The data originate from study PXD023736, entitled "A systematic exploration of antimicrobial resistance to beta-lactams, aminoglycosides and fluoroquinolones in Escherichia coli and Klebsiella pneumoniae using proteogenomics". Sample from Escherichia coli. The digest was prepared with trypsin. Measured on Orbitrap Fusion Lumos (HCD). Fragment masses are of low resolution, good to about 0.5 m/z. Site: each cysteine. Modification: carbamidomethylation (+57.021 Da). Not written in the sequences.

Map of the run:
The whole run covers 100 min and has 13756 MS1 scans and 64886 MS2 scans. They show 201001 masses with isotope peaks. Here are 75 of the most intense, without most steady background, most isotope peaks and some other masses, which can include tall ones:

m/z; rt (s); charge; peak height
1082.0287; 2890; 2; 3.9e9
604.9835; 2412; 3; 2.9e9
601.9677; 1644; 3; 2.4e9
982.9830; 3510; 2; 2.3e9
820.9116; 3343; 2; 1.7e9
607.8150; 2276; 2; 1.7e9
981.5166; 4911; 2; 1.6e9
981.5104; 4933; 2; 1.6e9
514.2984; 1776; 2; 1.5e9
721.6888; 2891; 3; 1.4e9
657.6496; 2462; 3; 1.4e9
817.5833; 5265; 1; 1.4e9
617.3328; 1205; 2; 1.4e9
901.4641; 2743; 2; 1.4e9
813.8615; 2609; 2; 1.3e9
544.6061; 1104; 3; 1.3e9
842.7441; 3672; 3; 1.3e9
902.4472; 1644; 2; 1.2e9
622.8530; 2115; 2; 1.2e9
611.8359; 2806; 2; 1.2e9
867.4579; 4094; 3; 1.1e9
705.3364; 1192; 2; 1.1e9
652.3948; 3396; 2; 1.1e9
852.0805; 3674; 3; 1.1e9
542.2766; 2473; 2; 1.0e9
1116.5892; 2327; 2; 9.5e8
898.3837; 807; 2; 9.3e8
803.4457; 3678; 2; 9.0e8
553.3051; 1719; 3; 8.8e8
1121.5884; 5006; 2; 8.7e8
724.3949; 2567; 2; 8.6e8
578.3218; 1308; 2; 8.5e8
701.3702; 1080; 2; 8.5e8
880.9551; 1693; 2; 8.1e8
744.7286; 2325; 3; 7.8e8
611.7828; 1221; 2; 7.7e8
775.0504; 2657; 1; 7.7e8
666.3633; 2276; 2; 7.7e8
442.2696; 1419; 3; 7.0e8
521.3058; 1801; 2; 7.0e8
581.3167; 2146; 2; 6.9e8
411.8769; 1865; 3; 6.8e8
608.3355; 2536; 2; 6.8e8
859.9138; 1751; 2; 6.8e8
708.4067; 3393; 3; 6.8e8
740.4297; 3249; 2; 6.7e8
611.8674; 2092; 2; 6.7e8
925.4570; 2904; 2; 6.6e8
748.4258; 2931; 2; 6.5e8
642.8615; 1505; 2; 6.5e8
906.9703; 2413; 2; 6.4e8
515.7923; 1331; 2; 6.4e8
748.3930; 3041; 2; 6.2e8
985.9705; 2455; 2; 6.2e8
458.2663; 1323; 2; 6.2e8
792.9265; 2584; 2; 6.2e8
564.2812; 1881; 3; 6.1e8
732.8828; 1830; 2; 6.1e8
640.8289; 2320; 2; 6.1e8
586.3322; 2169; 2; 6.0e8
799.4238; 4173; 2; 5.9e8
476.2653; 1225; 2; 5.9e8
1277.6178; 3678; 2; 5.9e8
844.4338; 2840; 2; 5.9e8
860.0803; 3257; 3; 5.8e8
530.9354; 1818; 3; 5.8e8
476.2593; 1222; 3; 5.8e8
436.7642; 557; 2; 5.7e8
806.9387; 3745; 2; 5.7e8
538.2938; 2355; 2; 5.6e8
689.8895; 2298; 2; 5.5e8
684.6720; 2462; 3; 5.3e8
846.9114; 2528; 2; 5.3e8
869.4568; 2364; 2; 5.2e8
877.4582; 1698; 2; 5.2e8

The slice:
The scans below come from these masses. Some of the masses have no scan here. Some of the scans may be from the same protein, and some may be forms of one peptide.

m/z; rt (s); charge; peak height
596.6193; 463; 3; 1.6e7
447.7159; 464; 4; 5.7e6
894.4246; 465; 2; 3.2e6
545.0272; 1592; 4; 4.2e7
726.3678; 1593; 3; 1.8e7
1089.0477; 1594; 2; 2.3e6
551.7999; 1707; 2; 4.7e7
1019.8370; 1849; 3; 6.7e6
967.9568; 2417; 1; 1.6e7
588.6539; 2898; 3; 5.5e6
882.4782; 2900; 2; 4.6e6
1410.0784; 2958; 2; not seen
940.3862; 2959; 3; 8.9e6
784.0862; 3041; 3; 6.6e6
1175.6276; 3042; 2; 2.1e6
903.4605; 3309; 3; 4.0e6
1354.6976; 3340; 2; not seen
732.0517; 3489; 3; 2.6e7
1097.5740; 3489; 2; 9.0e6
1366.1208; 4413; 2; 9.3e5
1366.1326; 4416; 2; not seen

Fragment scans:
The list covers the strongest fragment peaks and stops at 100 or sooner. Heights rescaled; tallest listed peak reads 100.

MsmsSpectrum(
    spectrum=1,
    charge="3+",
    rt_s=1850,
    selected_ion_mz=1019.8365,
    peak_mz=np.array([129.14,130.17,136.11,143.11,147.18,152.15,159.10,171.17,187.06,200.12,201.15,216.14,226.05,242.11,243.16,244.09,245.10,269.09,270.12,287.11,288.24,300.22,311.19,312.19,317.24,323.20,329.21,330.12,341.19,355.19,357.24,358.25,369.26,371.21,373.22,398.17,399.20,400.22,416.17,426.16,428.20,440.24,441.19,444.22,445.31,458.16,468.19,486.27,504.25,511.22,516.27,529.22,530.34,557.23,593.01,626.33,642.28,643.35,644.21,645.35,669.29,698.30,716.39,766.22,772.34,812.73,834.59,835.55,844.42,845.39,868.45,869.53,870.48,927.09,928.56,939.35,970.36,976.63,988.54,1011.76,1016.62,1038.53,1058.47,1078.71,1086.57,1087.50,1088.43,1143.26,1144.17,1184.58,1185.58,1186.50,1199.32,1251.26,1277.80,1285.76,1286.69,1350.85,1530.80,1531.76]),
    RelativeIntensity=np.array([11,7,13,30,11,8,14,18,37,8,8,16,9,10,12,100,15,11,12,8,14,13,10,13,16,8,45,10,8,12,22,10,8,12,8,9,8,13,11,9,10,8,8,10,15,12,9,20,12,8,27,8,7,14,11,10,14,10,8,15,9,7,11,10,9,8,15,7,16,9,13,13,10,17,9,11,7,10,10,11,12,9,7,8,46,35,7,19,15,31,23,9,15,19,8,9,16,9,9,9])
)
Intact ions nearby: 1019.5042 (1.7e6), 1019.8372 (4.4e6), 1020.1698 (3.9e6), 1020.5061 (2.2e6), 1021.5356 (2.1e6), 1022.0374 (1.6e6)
Top hit: DAGIEASQIGYVNAHGTSTPAGDKAEAQAVK as its M+1 isotope, 0.75; DAGIEASQIGYVN(+0.98)AHGTSTPAGDKAEAQAVK, 0.05
The 1 Da shift has two readings: isotope or deamidation.
Source protein: 3-oxoacyl-[acyl-carrier-protein] synthase 2 (fabF, P0AAI7)
Peak labels for the first candidate:
| m/z | ion |
|---|---|
| 129.14 | y1-H2O |
| 136.11 | immonium Y |
| 147.18 | y1 |
| 159.10 | a2 or y3 2+ |
| 187.06 | b2 |
| 216.14 | a3 |
| 226.05 | b3-H2O |
| 244.09 | b3 |
| 300.22 | y3-NH3 |
| 317.24 | y3 |
| 323.20 | y6 2+ |
| 329.21 | a4 |
| 357.24 | b4 |
| 428.20 | y4-NH3 |
| 445.31 | y4 |
| 468.19 | b5-H2O |
| 486.27 | b5 |
| 511.22 | y16 3+ |
| 516.27 | y5 |
| 529.22 | a6 |
| 557.23 | b6 |
| 593.01 | y12 2+ |
| 645.35 | y6 |
| 698.30 | y7-H2O |
| 716.39 | y7 |
| 766.22 | y16 2+ |
| 772.34 | b8 |
| 834.59 | y17 2+ |
| 844.42 | y8 |
| 845.39 | y8 M+1 |
| 868.45 | b9-NH3 |
| 927.09 | y19 2+ |
| 976.63 | y20 2+ or b20-H2O 2+ |
| 1016.62 | y10 |
| 1058.47 | y21 2+ |
| 1086.57 | y22 2+ |
| 1143.26 | y23 2+ |
| 1184.58 | y12 |
| 1185.58 | y12 M+1 |
| 1285.76 | y13 |
| 1350.85 | y27 2+ |
| 1530.80 | y16 |
| 1531.76 | y16 M+1 |

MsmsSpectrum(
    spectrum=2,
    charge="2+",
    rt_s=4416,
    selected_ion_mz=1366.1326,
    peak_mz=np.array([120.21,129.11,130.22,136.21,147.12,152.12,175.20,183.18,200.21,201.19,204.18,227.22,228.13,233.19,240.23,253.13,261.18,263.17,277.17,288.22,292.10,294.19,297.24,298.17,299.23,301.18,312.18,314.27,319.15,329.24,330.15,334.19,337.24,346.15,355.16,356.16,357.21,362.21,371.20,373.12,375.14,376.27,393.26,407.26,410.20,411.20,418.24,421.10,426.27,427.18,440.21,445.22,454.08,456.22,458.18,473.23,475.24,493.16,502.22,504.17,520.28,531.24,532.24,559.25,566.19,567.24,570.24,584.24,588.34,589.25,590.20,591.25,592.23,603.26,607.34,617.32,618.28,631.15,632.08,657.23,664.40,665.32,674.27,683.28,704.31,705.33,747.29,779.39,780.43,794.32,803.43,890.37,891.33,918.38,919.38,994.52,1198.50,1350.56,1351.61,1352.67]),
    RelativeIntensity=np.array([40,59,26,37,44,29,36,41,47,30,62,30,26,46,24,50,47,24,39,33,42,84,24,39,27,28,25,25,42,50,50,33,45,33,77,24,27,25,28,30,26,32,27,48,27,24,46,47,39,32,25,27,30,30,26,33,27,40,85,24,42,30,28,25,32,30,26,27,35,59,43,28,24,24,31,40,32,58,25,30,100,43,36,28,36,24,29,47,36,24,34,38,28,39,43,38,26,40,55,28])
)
Top hit: QVSGM(+15.99)EYTLCNSFGFGGTN(+0.98)GSLIFK, 0.85
Source protein: 3-oxoacyl-[acyl-carrier-protein] synthase 2 (fabF, P0AAI7)
Peak labels:
| m/z | ion |
|---|---|
| 120.21 | immonium F |
| 129.11 | y1-H2O |
| 136.21 | immonium Y |
| 147.12 | y1 |
| 200.21 | a2 |
| 228.13 | b2 |
| 294.19 | y2 |
| 297.24 | b3-H2O |
| 298.17 | b3-NH3 |
| 355.16 | b4-NH3 |
| 356.16 | b4-NH3 M+1 |
| 407.26 | y3 |
| 502.22 | b5-NH3 |
| 520.28 | y4 |
| 607.34 | y5 |
| 664.40 | y6 |
| 665.32 | y6 M+1 |
| 779.39 | y7 |
| 794.32 | b7-NH3 |
| 994.52 | y10 |
| 1198.50 | y12 |

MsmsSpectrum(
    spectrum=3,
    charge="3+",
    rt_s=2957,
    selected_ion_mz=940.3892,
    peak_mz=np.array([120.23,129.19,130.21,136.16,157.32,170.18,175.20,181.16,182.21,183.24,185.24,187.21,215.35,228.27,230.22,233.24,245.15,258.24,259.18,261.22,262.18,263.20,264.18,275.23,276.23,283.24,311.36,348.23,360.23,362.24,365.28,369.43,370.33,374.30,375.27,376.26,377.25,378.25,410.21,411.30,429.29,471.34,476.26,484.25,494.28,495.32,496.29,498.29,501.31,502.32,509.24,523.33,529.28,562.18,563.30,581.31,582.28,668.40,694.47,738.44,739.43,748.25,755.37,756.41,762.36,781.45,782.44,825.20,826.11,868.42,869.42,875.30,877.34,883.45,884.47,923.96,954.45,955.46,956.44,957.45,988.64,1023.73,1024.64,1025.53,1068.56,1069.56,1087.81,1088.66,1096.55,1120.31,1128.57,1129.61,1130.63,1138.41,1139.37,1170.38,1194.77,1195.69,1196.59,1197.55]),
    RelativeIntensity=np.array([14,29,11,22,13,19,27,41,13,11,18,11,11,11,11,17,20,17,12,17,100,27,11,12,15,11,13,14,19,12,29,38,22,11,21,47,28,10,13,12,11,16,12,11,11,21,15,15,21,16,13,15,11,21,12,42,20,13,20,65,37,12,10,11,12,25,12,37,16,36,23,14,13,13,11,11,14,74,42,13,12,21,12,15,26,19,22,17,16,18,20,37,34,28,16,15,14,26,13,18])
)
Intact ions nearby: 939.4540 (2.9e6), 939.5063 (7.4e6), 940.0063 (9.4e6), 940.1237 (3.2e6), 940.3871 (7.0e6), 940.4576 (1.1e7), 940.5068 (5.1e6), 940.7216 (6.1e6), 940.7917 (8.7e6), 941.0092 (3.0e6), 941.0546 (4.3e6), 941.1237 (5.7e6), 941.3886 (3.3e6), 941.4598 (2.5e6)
Top hit: LADNDSDGSPM(+15.99)DSDGEELSSSISEW(+3.99)R, 0.90
Source protein: Protein HemX (hemX, P09127)
Peak labels:
| m/z | ion |
|---|---|
| 175.20 | y1 |
| 185.24 | b2 |
| 365.28 | y2 |
| 476.26 | y3-H2O |
| 494.28 | y3 |
| 501.31 | a5 |
| 529.28 | b5 |
| 581.31 | y4 |
| 582.28 | y4 M+1 |
| 694.47 | y5 |
| 738.44 | b15-H2O 2+ |
| 781.45 | y6 |
| 782.44 | y6 M+1 |
| 868.42 | y7 |
| 869.42 | y7 M+1 |
| 875.30 | b9 |
| 954.45 | b10-H2O |
| 955.46 | y8 |
| 956.44 | y8 M+1 |
| 1068.56 | y9 |
| 1069.56 | y9 M+1 |
| 1197.55 | y10 |

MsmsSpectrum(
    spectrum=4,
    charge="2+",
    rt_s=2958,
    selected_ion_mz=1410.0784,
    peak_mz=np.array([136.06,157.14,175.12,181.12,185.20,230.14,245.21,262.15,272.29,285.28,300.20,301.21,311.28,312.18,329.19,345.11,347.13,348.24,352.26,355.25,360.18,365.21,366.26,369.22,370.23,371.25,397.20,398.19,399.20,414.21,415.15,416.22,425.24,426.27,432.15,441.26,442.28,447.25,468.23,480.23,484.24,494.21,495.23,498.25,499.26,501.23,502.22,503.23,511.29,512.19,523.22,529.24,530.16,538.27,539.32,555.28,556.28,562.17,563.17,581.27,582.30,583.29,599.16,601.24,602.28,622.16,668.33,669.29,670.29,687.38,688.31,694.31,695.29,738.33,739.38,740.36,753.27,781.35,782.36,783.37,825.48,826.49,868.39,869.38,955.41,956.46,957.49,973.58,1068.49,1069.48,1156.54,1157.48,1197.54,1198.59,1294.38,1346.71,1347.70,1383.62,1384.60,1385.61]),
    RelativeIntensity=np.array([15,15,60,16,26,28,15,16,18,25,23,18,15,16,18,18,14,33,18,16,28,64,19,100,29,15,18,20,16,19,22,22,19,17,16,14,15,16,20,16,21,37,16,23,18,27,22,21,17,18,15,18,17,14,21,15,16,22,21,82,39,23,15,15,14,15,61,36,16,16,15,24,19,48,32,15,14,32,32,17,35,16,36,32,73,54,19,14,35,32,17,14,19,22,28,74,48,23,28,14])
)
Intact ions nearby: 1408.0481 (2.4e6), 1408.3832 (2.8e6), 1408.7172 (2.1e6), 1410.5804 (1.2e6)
The same neutral mass as scan 3, at another charge and at about the same time. The peaks in common include scan 3's y3, y4, y5, y6, y7, y8, y9 and y10.
Top hit: LADNDSDGSPM(+15.99)DSDGEELSSSISEW(+3.99)R, 0.90
Source protein: Protein HemX (hemX, P09127)
Peak labels:
| m/z | ion |
|---|---|
| 157.14 | a2 or y1-H2O |
| 175.12 | y1 |
| 185.20 | b2 |
| 300.20 | b3 |
| 347.13 | y2-H2O |
| 365.21 | y2 |
| 366.26 | y2 M+1 |
| 397.20 | b4-NH3 |
| 414.21 | b4 |
| 494.21 | y3 |
| 495.23 | y3 M+1 |
| 501.23 | a5 |
| 511.29 | b5-H2O |
| 512.19 | b5-NH3 |
| 529.24 | b5 |
| 581.27 | y4 |
| 582.30 | y4 M+1 |
| 599.16 | b6-NH3 |
| 694.31 | y5 |
| 781.35 | y6 |
| 868.39 | y7 |
| 955.41 | y8 |
| 956.46 | y8 M+1 |
| 1068.49 | y9 |
| 1197.54 | y10 |
| 1383.62 | y12 |

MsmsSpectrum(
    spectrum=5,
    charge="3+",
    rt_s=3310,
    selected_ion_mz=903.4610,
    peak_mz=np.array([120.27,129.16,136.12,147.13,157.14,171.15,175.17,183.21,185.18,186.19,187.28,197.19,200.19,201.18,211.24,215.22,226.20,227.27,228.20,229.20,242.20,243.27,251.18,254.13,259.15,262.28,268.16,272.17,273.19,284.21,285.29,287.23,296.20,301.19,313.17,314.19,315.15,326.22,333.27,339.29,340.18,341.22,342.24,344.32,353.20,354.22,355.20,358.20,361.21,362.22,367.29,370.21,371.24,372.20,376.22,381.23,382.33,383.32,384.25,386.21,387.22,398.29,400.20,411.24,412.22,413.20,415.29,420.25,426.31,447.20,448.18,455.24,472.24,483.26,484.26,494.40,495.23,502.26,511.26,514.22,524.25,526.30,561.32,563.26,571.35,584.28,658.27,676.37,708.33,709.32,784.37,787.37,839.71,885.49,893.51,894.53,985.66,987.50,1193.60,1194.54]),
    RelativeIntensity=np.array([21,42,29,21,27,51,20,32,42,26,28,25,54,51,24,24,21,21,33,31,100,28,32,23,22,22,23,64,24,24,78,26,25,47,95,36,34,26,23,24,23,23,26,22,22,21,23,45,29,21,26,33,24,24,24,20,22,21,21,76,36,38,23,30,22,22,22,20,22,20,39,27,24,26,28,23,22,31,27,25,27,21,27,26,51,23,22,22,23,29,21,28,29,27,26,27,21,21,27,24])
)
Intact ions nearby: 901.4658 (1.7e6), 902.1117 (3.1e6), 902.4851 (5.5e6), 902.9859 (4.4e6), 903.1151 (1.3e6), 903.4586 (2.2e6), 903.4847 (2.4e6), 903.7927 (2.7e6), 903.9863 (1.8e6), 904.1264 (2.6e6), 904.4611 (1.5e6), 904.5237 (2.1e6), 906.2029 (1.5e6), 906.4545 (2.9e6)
Top hit: IGAAIGSGIGGLGLIEENHTSLM(+15.99)N(+0.98)GGPR, 0.65
Source protein: 3-oxoacyl-[acyl-carrier-protein] synthase 2 (fabF, P0AAI7), if the peptide is right
Peak labels:
| m/z | ion |
|---|---|
| 157.14 | y1-H2O or b4 2+ |
| 171.15 | b2 |
| 175.17 | y1 |
| 242.20 | b3 |
| 251.18 | y5 2+ |
| 254.13 | y2-H2O |
| 272.17 | y2 |
| 313.17 | b4 |
| 381.23 | y7 2+ |
| 386.21 | y4 |
| 426.31 | b5 |
| 483.26 | b6 or y5-H2O |
| 484.26 | y5-NH3 or b12 2+ |

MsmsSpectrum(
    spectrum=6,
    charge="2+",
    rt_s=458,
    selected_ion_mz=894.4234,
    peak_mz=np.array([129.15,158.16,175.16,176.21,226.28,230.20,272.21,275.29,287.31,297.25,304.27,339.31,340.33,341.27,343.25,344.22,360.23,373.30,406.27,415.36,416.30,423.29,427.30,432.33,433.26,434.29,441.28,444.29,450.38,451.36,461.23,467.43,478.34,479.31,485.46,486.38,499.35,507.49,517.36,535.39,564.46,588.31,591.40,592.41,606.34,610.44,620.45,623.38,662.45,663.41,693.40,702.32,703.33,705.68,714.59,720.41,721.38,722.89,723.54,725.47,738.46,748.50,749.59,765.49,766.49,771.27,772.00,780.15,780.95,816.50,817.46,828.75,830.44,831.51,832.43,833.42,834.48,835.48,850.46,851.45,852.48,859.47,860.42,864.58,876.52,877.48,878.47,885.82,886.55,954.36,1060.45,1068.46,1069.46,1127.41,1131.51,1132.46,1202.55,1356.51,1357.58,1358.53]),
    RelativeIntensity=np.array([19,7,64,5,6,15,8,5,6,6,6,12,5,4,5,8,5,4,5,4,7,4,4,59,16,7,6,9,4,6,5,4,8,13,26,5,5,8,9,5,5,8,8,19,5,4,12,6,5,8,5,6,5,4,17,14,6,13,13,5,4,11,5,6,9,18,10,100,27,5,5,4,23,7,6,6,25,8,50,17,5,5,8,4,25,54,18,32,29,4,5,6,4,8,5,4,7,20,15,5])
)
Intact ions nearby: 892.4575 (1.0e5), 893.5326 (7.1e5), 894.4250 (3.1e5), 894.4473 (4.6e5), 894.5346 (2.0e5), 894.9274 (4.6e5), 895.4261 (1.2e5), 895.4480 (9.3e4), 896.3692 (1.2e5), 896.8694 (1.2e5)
Top hit: NDNPQAASRPW(+3.99)DKER, 0.85
Source protein: 3-oxoacyl-[acyl-carrier-protein] synthase 2 (fabF, P0AAI7)
Peak labels:
| m/z | ion |
|---|---|
| 158.16 | y1-NH3 |
| 175.16 | y1 |
| 230.20 | b2 |
| 304.27 | y2 |
| 344.22 | b3 |
| 415.36 | y3-NH3 |
| 423.29 | b4-H2O |
| 432.33 | y3 |
| 433.26 | y3 M+1 |
| 441.28 | b4 |
| 610.44 | y10 2+ |
| 623.38 | b6-NH3 |
| 693.40 | b7-H2O |
| 720.41 | y5-NH3 |
| 721.38 | y5-NH3 M+1 |
| 722.89 | y12 2+ |
| 780.15 | y13 2+ |
| 816.50 | y6-H2O |
| 817.46 | y6-NH3 |
| 834.48 | y6 |
| 835.48 | y6 M+1 |
| 885.82 | precursor-H2O 2+ |
| 1131.51 | y9-NH3 |
| 1202.55 | y10-NH3 |
| 1356.51 | b12 |
| 1357.58 | b12 M+1 |

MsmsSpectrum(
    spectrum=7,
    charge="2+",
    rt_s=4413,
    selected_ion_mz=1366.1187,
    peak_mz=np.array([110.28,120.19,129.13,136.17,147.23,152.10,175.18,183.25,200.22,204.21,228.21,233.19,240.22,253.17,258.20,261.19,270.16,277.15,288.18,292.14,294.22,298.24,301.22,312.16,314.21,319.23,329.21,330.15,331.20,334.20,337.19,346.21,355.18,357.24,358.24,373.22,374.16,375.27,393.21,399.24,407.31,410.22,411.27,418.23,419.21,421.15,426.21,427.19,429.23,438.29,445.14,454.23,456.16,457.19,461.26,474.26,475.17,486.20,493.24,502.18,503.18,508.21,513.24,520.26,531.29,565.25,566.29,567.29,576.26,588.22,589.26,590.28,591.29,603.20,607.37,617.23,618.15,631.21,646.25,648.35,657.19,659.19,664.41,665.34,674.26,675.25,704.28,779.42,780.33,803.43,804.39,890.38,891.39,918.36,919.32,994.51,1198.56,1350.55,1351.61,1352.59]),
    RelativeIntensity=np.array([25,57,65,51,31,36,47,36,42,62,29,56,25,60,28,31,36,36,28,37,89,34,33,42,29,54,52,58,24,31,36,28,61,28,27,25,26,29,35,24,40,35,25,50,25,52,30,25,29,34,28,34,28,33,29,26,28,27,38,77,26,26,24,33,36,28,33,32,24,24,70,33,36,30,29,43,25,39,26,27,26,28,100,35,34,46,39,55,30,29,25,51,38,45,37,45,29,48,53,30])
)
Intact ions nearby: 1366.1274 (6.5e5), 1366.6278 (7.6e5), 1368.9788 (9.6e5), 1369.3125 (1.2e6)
The same precursor as scan 2 and at about the same time. Shared peaks include that scan's y2, y3, y4, y5, y6, y7, y10 and y12.
Top hit: QVSGM(+15.99)EYTLCNSFGFGGTN(+0.98)GSLIFK, 0.90
Source protein: 3-oxoacyl-[acyl-carrier-protein] synthase 2 (fabF, P0AAI7)
Peak labels:
| m/z | ion |
|---|---|
| 120.19 | immonium F |
| 129.13 | y1-H2O |
| 136.17 | immonium Y |
| 147.23 | y1 |
| 200.22 | a2 |
| 228.21 | b2 |
| 294.22 | y2 |
| 355.18 | b4-NH3 |
| 407.31 | y3 |
| 520.26 | y4 |
| 607.37 | y5 |
| 631.21 | b6-NH3 |
| 648.35 | b6 |
| 664.41 | y6 |
| 665.34 | y6 M+1 |
| 779.42 | y7 |
| 780.33 | y7 M+1 |
| 994.51 | y10 |
| 1198.56 | y12 |

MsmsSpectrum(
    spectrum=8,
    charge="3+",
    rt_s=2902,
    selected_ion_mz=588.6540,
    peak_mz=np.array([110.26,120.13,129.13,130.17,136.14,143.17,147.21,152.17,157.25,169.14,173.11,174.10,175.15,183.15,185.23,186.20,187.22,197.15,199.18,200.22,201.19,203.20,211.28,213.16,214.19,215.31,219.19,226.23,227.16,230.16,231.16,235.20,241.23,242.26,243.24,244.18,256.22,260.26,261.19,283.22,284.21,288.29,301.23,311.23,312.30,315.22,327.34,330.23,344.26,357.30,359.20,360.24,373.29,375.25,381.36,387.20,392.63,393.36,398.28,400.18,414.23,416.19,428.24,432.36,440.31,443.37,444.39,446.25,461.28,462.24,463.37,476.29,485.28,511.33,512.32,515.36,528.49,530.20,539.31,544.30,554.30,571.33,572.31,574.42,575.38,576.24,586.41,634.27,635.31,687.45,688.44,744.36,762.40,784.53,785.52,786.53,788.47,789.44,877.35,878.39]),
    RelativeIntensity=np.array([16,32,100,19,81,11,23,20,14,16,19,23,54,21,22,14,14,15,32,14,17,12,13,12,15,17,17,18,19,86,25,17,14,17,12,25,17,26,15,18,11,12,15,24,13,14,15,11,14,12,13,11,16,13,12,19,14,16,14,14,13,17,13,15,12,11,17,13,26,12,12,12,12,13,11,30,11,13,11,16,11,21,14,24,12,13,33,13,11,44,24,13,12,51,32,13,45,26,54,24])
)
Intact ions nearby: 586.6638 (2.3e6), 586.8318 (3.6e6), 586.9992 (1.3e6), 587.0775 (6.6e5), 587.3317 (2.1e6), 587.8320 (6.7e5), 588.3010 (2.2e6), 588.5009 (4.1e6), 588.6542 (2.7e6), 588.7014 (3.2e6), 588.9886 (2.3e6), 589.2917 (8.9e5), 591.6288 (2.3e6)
Top hit: KLW(+3.99)SDQDVTTAAALLK, 0.85
Source protein: Protein HemX (hemX, P09127)
Peak labels:
| m/z | ion |
|---|---|
| 129.13 | y1-H2O |
| 147.21 | y1 |
| 214.19 | a2 |
| 242.26 | b2 or y2-H2O |
| 260.26 | y2 or b4 2+ |
| 373.29 | y3 |
| 414.23 | b3-H2O |
| 432.36 | b3 |
| 444.39 | y4 or y9 2+ |
| 515.36 | y5 |
| 539.31 | b9 2+ |
| 586.41 | y6 |
| 634.27 | b5 |
| 687.45 | y7 |
| 688.44 | y7 M+1 |
| 762.40 | b6 |
| 788.47 | y8 |
| 789.44 | y8 M+1 |
| 877.35 | b7 |
| 878.39 | b7 M+1 |

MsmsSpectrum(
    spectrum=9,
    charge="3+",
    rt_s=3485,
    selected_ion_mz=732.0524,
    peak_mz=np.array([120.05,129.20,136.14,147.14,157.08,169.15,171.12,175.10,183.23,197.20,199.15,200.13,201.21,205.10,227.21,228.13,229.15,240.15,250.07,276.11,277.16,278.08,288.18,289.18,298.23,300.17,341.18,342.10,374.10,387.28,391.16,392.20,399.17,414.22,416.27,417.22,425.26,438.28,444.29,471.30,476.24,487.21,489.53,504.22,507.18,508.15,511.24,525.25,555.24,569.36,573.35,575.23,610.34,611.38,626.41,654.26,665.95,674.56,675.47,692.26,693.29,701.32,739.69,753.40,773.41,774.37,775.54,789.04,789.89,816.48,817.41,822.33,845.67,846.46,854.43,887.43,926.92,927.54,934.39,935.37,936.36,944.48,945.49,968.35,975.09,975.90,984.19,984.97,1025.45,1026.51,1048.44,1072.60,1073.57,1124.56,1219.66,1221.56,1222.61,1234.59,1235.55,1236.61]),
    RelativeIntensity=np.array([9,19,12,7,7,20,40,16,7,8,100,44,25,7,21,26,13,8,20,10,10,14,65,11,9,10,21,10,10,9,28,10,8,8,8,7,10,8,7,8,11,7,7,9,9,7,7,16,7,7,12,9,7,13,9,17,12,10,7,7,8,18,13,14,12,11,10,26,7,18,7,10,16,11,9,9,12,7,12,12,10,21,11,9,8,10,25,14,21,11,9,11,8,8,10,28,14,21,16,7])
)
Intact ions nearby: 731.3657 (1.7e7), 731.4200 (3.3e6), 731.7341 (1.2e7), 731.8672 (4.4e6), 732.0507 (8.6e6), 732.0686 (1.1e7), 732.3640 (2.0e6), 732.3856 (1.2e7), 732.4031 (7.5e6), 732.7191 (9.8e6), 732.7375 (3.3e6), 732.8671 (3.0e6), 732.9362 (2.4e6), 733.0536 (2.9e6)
Top hit: VVVTGLGM(+15.99)LSPVGNTVESTW(+3.99)K, 0.85
Source protein: 3-oxoacyl-[acyl-carrier-protein] synthase 2 (fabF, P0AAI7)
Peak labels:
| m/z | ion |
|---|---|
| 147.14 | y1 |
| 169.15 | y2 2+ |
| 171.12 | a2 |
| 199.15 | b2 |
| 298.23 | b3 |
| 399.17 | b4 |
| 438.28 | y3 or b5-H2O |
| 487.21 | b10 2+ |
| 507.18 | y4-H2O |
| 525.25 | y4 |
| 569.36 | b6 |
| 611.38 | y11 2+ |
| 626.41 | b7 |
| 654.26 | y5 |
| 753.40 | y6 |
| 773.41 | b8 |
| 854.43 | y7 |
| 968.35 | y8 |
| 1025.45 | y9 |
| 1026.51 | y9 M+1 |
| 1124.56 | y10 |
| 1221.56 | y11 |
| 1222.61 | y11 M+1 |

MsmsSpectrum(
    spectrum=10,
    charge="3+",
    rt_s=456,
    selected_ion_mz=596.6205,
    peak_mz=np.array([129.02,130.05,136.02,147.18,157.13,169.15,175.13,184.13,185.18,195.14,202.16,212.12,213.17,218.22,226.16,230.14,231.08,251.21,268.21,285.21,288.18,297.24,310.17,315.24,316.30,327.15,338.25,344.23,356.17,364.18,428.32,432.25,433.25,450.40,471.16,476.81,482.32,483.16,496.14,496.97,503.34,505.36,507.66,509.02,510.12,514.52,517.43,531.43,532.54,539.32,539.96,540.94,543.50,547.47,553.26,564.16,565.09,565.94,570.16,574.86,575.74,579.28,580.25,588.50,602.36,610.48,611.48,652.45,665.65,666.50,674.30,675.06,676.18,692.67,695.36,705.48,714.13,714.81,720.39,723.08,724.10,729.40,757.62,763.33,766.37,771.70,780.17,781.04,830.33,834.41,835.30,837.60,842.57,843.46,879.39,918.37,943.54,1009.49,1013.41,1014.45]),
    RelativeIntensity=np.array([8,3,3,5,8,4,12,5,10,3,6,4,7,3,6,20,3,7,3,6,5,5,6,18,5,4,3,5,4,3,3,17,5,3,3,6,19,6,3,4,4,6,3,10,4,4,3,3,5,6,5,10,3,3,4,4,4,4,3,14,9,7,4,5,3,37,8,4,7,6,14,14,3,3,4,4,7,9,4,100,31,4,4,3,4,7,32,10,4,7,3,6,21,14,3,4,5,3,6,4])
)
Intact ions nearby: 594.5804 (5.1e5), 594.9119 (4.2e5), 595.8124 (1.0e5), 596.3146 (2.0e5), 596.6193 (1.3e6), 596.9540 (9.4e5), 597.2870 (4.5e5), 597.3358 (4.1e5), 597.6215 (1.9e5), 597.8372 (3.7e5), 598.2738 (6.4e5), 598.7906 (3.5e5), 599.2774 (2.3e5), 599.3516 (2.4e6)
Same neutral mass as scan 6, at another charge and at about the same time. Recurring here: scan 6's b2, b3, y1, y3, y6, y10 2+, y12 2+ and y13 2+.
Top hit: NDNPQAASRPW(+3.99)DKER, 0.85
Source protein: 3-oxoacyl-[acyl-carrier-protein] synthase 2 (fabF, P0AAI7)
Peak labels:
| m/z | ion |
|---|---|
| 175.13 | y1 |
| 230.14 | b2 |
| 344.23 | b3 |
| 432.25 | y3 |
| 433.25 | y3 M+1 |
| 482.32 | y12 3+ |
| 574.86 | y9 2+ |
| 610.48 | y10 2+ |
| 674.30 | y11 2+ |
| 723.08 | y12 2+ |
| 780.17 | y13 2+ |
| 834.41 | y6 |
| 835.30 | y6 M+1 |

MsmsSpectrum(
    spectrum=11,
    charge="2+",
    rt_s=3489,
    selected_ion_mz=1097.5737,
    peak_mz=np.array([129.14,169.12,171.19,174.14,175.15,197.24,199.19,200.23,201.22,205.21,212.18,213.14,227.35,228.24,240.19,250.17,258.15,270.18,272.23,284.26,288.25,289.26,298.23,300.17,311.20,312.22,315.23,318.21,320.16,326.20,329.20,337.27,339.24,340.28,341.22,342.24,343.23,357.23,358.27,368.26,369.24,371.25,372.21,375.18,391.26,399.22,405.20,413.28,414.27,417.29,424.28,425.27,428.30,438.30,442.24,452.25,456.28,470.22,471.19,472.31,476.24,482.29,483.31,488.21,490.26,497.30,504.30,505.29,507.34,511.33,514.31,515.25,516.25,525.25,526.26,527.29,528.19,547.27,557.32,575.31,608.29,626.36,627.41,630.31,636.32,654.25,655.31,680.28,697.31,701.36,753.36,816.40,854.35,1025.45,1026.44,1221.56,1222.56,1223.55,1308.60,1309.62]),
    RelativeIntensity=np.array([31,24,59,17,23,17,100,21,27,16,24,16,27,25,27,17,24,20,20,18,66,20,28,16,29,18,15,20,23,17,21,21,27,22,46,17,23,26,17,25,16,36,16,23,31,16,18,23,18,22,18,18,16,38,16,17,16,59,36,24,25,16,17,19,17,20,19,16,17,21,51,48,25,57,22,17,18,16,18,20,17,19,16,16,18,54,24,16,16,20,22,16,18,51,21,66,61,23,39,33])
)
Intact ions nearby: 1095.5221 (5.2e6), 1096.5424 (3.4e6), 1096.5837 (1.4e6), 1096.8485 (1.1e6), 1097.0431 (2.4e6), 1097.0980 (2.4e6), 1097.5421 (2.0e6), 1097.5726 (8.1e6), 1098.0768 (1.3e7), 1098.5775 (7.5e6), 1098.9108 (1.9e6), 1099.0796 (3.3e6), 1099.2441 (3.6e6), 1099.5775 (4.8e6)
The same neutral mass as scan 9, in a different charge state and at about the same time. The peaks in common include scan 9's b4, b7, y4, y5, y6, y7, y9 and y11.
Top hit: VVVTGLGM(+15.99)LSPVGNTVESTW(+3.99)K, 0.90
Source protein: 3-oxoacyl-[acyl-carrier-protein] synthase 2 (fabF, P0AAI7)
Peak labels:
| m/z | ion |
|---|---|
| 129.14 | y1-H2O |
| 171.19 | a2 |
| 199.19 | b2 |
| 270.18 | a3 |
| 298.23 | b3 |
| 320.16 | y2-NH3 |
| 337.27 | y2 |
| 371.25 | a4 |
| 399.22 | b4 |
| 428.30 | a5 |
| 438.30 | y3 |
| 456.28 | b5 |
| 525.25 | y4 |
| 526.26 | y4 M+1 |
| 608.29 | b7-H2O |
| 626.36 | b7 |
| 654.25 | y5 |
| 655.31 | y5 M+1 |
| 753.36 | y6 |
| 854.35 | y7 |
| 1025.45 | y9 |
| 1026.44 | y9 M+1 |
| 1221.56 | y11 |
| 1222.56 | y11 M+1 |
| 1308.60 | y12 |
| 1309.62 | y12 M+1 |

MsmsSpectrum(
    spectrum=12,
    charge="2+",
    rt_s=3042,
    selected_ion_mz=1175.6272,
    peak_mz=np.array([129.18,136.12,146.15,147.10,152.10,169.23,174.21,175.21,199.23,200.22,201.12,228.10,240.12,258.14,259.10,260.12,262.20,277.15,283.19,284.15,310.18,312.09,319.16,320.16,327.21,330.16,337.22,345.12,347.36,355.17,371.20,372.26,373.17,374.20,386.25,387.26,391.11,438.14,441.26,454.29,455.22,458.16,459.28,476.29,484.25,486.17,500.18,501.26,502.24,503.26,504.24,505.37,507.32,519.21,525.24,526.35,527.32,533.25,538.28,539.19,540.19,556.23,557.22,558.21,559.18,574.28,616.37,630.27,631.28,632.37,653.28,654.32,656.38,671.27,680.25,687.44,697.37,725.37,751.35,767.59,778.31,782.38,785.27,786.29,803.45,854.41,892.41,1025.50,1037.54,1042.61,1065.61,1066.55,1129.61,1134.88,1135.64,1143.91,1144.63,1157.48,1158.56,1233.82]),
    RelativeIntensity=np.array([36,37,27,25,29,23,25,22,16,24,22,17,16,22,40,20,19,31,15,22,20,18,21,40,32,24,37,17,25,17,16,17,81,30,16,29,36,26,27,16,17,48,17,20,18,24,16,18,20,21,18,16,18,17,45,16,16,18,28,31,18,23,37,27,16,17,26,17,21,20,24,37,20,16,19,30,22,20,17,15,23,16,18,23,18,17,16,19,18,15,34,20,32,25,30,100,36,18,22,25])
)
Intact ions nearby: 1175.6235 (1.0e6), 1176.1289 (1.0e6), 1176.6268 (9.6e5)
Relative to scan 9, the neutral mass is about 156.10 Da heavier. Recurring here: scan 9's y4, y5 and y7. Moved by the same mass: that scan's b2 to 355.17 (b3 here), b3 to 454.29 (b4 here), b6 to 725.37 (b7 here), b7 to 782.38 (b8 here).
Top hit: RVVVTGLGM(+15.99)LSPVGNTVESTW(+3.99)K, 0.85
Source protein: 3-oxoacyl-[acyl-carrier-protein] synthase 2 (fabF, P0AAI7)
Peak labels:
| m/z | ion |
|---|---|
| 129.18 | a1 |
| 228.10 | a2 |
| 319.16 | y2-H2O |
| 327.21 | a3 |
| 337.22 | y2 |
| 355.17 | b3 |
| 438.14 | y3 |
| 454.29 | b4 |
| 525.24 | y4 |
| 526.35 | y4 M+1 |
| 527.32 | a5 |
| 538.28 | b5-NH3 |
| 654.32 | y5 |
| 697.37 | a7 |
| 725.37 | b7 |
| 782.38 | b8 |
| 854.41 | y7 |
| 1025.50 | y9 or b10-NH3 |
| 1042.61 | b10 |
| 1129.61 | b11 |

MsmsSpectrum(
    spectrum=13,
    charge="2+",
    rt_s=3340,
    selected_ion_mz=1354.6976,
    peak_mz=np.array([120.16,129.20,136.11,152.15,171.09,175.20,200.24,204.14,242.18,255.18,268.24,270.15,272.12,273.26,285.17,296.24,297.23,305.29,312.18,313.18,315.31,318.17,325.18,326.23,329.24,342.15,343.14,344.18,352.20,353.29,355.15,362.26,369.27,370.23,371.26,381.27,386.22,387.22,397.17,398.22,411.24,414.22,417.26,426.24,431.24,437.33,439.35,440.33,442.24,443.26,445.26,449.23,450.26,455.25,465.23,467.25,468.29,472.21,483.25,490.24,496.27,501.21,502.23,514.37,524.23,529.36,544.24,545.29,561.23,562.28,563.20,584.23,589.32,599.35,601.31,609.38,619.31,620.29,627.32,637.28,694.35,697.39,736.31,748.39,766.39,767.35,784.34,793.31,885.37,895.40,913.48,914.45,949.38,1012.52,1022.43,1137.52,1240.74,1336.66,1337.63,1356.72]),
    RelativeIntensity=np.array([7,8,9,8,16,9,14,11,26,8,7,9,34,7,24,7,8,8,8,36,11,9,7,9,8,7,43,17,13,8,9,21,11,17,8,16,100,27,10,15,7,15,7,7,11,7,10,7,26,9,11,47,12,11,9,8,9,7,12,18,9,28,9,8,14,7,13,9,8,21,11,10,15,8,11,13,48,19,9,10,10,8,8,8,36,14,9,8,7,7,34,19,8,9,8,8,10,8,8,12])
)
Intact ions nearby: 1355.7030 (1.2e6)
Top hit: IGAAIGSGIGGLGLIEENHTSLM(+15.99)N(+0.98)GGPR, 0.85
Source protein: 3-oxoacyl-[acyl-carrier-protein] synthase 2 (fabF, P0AAI7)
Peak labels:
| m/z | ion |
|---|---|
| 171.09 | b2 |
| 175.20 | y1 |
| 242.18 | b3 |
| 255.18 | y2-NH3 |
| 272.12 | y2 |
| 285.17 | a4 |
| 296.24 | b4-NH3 |
| 312.18 | y3-NH3 |
| 313.18 | b4 |
| 329.24 | y3 |
| 386.22 | y4 |
| 387.22 | y4 M+1 |
| 398.22 | a5 |
| 426.24 | b5 |
| 455.25 | a6 |
| 465.23 | b6-H2O |
| 483.25 | b6 |
| 501.21 | y5 |
| 502.23 | y5 M+1 |
| 599.35 | a8 |
| 609.38 | b8-H2O |
| 627.32 | b8 |
| 949.38 | y9 |
| 1137.52 | b14 |

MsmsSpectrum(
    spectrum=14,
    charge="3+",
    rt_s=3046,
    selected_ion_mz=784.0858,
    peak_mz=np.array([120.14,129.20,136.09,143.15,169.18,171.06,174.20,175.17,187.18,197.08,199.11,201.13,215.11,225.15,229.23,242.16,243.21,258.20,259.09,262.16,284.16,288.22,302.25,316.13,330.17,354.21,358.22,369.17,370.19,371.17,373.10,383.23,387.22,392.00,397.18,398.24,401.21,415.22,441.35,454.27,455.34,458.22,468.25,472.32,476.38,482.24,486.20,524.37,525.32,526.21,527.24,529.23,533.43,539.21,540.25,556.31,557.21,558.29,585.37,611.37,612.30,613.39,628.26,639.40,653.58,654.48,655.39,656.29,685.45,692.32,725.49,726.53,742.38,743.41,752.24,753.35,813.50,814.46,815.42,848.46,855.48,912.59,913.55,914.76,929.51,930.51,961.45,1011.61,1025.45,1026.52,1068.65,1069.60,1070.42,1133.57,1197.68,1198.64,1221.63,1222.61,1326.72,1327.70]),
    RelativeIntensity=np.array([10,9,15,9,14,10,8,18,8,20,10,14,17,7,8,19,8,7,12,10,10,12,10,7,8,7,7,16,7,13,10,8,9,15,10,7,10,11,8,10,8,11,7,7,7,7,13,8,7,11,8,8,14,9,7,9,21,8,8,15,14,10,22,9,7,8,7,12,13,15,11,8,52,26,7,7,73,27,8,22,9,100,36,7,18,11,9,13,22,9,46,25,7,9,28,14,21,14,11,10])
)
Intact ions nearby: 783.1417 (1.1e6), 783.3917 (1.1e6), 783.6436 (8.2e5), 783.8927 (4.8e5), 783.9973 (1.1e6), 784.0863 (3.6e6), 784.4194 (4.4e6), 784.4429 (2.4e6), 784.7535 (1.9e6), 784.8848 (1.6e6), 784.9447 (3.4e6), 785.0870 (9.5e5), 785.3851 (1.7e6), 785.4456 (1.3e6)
Against scan 9, the neutral mass is about 156.10 Da heavier. Recurring here: scan 9's y6, y9, y11 and y11 2+. Moved by the same mass: that scan's b3 to 454.27 (b4 here), b6 to 725.49 (b7 here), b8 to 929.51 (b9 here).
Top hit: RVVVTGLGM(+15.99)LSPVGNTVESTW(+3.99)K, 0.55
Source protein: 3-oxoacyl-[acyl-carrier-protein] synthase 2 (fabF, P0AAI7), if the peptide is right
Peak labels:
| m/z | ion |
|---|---|
| 169.18 | y2 2+ or b3-H2O 2+ |
| 392.00 | b8 2+ |
| 454.27 | b4 |
| 611.37 | y11 2+ |
| 654.48 | y5 or b13-H2O 2+ |
| 692.32 | b14 2+ |
| 725.49 | b7 |
| 753.35 | y6 |
| 813.50 | y15 2+ |
| 912.59 | b9-NH3 |
| 929.51 | b9 |
| 930.51 | b9 M+1 |
| 1025.45 | y9 |
| 1026.52 | y9 M+1 |
| 1221.63 | y11 |
| 1222.61 | y11 M+1 |

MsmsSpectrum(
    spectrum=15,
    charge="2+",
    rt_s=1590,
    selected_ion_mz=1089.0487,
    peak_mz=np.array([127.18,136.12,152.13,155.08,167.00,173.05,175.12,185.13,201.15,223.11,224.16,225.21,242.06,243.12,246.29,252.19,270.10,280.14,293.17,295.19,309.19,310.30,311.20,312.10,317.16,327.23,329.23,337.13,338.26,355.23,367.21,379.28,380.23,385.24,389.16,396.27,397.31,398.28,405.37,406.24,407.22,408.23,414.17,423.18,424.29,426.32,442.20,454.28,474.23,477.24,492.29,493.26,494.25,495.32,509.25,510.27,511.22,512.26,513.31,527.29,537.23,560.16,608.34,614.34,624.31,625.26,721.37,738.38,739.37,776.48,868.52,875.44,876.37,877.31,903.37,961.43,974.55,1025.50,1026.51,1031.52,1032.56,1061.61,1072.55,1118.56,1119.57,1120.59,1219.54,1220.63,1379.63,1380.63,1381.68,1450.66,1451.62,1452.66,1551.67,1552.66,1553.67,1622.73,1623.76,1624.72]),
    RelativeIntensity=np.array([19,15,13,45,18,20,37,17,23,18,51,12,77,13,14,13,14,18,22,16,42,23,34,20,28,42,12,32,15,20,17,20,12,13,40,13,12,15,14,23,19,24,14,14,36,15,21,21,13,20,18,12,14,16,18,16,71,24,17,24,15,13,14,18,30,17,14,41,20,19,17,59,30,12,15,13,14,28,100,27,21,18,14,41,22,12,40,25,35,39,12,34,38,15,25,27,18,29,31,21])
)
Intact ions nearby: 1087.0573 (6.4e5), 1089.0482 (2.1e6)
Top hit: GPSISIATACTSGVHNIGHAAR, 0.99
Source protein: 3-oxoacyl-[acyl-carrier-protein] synthase 2 (fabF, P0AAI7)
Peak labels:
| m/z | ion |
|---|---|
| 155.08 | b2 |
| 175.12 | y1 |
| 224.16 | b3-H2O |
| 242.06 | b3 |
| 317.16 | y3 |
| 337.13 | b4-H2O |
| 355.23 | b4 |
| 414.17 | a5 |
| 442.20 | b5 |
| 454.28 | y4 |
| 494.25 | y5-NH3 |
| 511.22 | y5 |
| 512.26 | y5 M+1 |
| 527.29 | a6 |
| 537.23 | b6-H2O |
| 608.34 | b7-H2O |
| 624.31 | y6 |
| 721.37 | y7-NH3 |
| 738.38 | y7 |
| 739.37 | y7 M+1 |
| 776.48 | y15 2+ |
| 868.52 | y17 2+ |
| 875.44 | y8 |
| 876.37 | y8 M+1 |
| 974.55 | y9 |
| 1031.52 | y10 |
| 1032.56 | y10 M+1 |
| 1118.56 | y11 |
| 1119.57 | y11 M+1 |
| 1219.54 | y12 |
| 1220.63 | y12 M+1 |
| 1379.63 | y13 |
| 1450.66 | y14 |
| 1451.62 | y14 M+1 |
| 1551.67 | y15 |
| 1552.66 | y15 M+1 |
| 1622.73 | y16 |
| 1623.76 | y16 M+1 |

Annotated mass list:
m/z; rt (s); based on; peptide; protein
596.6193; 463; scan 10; NDNPQAASRPW(+3.99)DKER; fabF
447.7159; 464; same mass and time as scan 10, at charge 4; NDNPQAASRPW(+3.99)DKER; fabF
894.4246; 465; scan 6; NDNPQAASRPW(+3.99)DKER; fabF
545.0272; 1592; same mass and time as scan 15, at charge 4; GPSISIATACTSGVHNIGHAAR; fabF
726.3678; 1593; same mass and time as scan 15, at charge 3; GPSISIATACTSGVHNIGHAAR; fabF
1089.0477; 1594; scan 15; GPSISIATACTSGVHNIGHAAR; fabF
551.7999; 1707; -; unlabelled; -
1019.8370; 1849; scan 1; DAGIEASQIGYVNAHGTSTPAGDKAEAQAVK as its M+1 isotope (uncertain); fabF
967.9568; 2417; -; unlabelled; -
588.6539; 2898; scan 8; KLW(+3.99)SDQDVTTAAALLK; hemX
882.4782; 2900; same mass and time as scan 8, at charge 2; KLW(+3.99)SDQDVTTAAALLK; hemX
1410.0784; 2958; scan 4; LADNDSDGSPM(+15.99)DSDGEELSSSISEW(+3.99)R; hemX
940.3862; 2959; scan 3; LADNDSDGSPM(+15.99)DSDGEELSSSISEW(+3.99)R; hemX
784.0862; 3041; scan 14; RVVVTGLGM(+15.99)LSPVGNTVESTW(+3.99)K (uncertain); fabF, if the peptide is right
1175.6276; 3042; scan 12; RVVVTGLGM(+15.99)LSPVGNTVESTW(+3.99)K; fabF
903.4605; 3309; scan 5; IGAAIGSGIGGLGLIEENHTSLM(+15.99)N(+0.98)GGPR (uncertain); fabF, if the peptide is right
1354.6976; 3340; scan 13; IGAAIGSGIGGLGLIEENHTSLM(+15.99)N(+0.98)GGPR; fabF
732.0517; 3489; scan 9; VVVTGLGM(+15.99)LSPVGNTVESTW(+3.99)K; fabF
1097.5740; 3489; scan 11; VVVTGLGM(+15.99)LSPVGNTVESTW(+3.99)K; fabF
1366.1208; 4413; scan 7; QVSGM(+15.99)EYTLCNSFGFGGTN(+0.98)GSLIFK; fabF
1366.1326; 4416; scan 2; QVSGM(+15.99)EYTLCNSFGFGGTN(+0.98)GSLIFK; fabF

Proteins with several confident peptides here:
- Scans 1, 2, 6, 7, 9, 10, 11, 12, 13 and 15: 7 peptides of 3-oxoacyl-[acyl-carrier-protein] synthase 2 (fabF, P0AAI7). These scans cover residues 5-26, 101-128, 155-176, 213-227, 290-320 and 387-411 of its 413 residues. Scans 5 and 14 may belong here too.
- Scans 3, 4 and 8: 2 peptides of Protein HemX (hemX, P09127). These scans cover residues 148-163 and 218-243 of its 393 residues.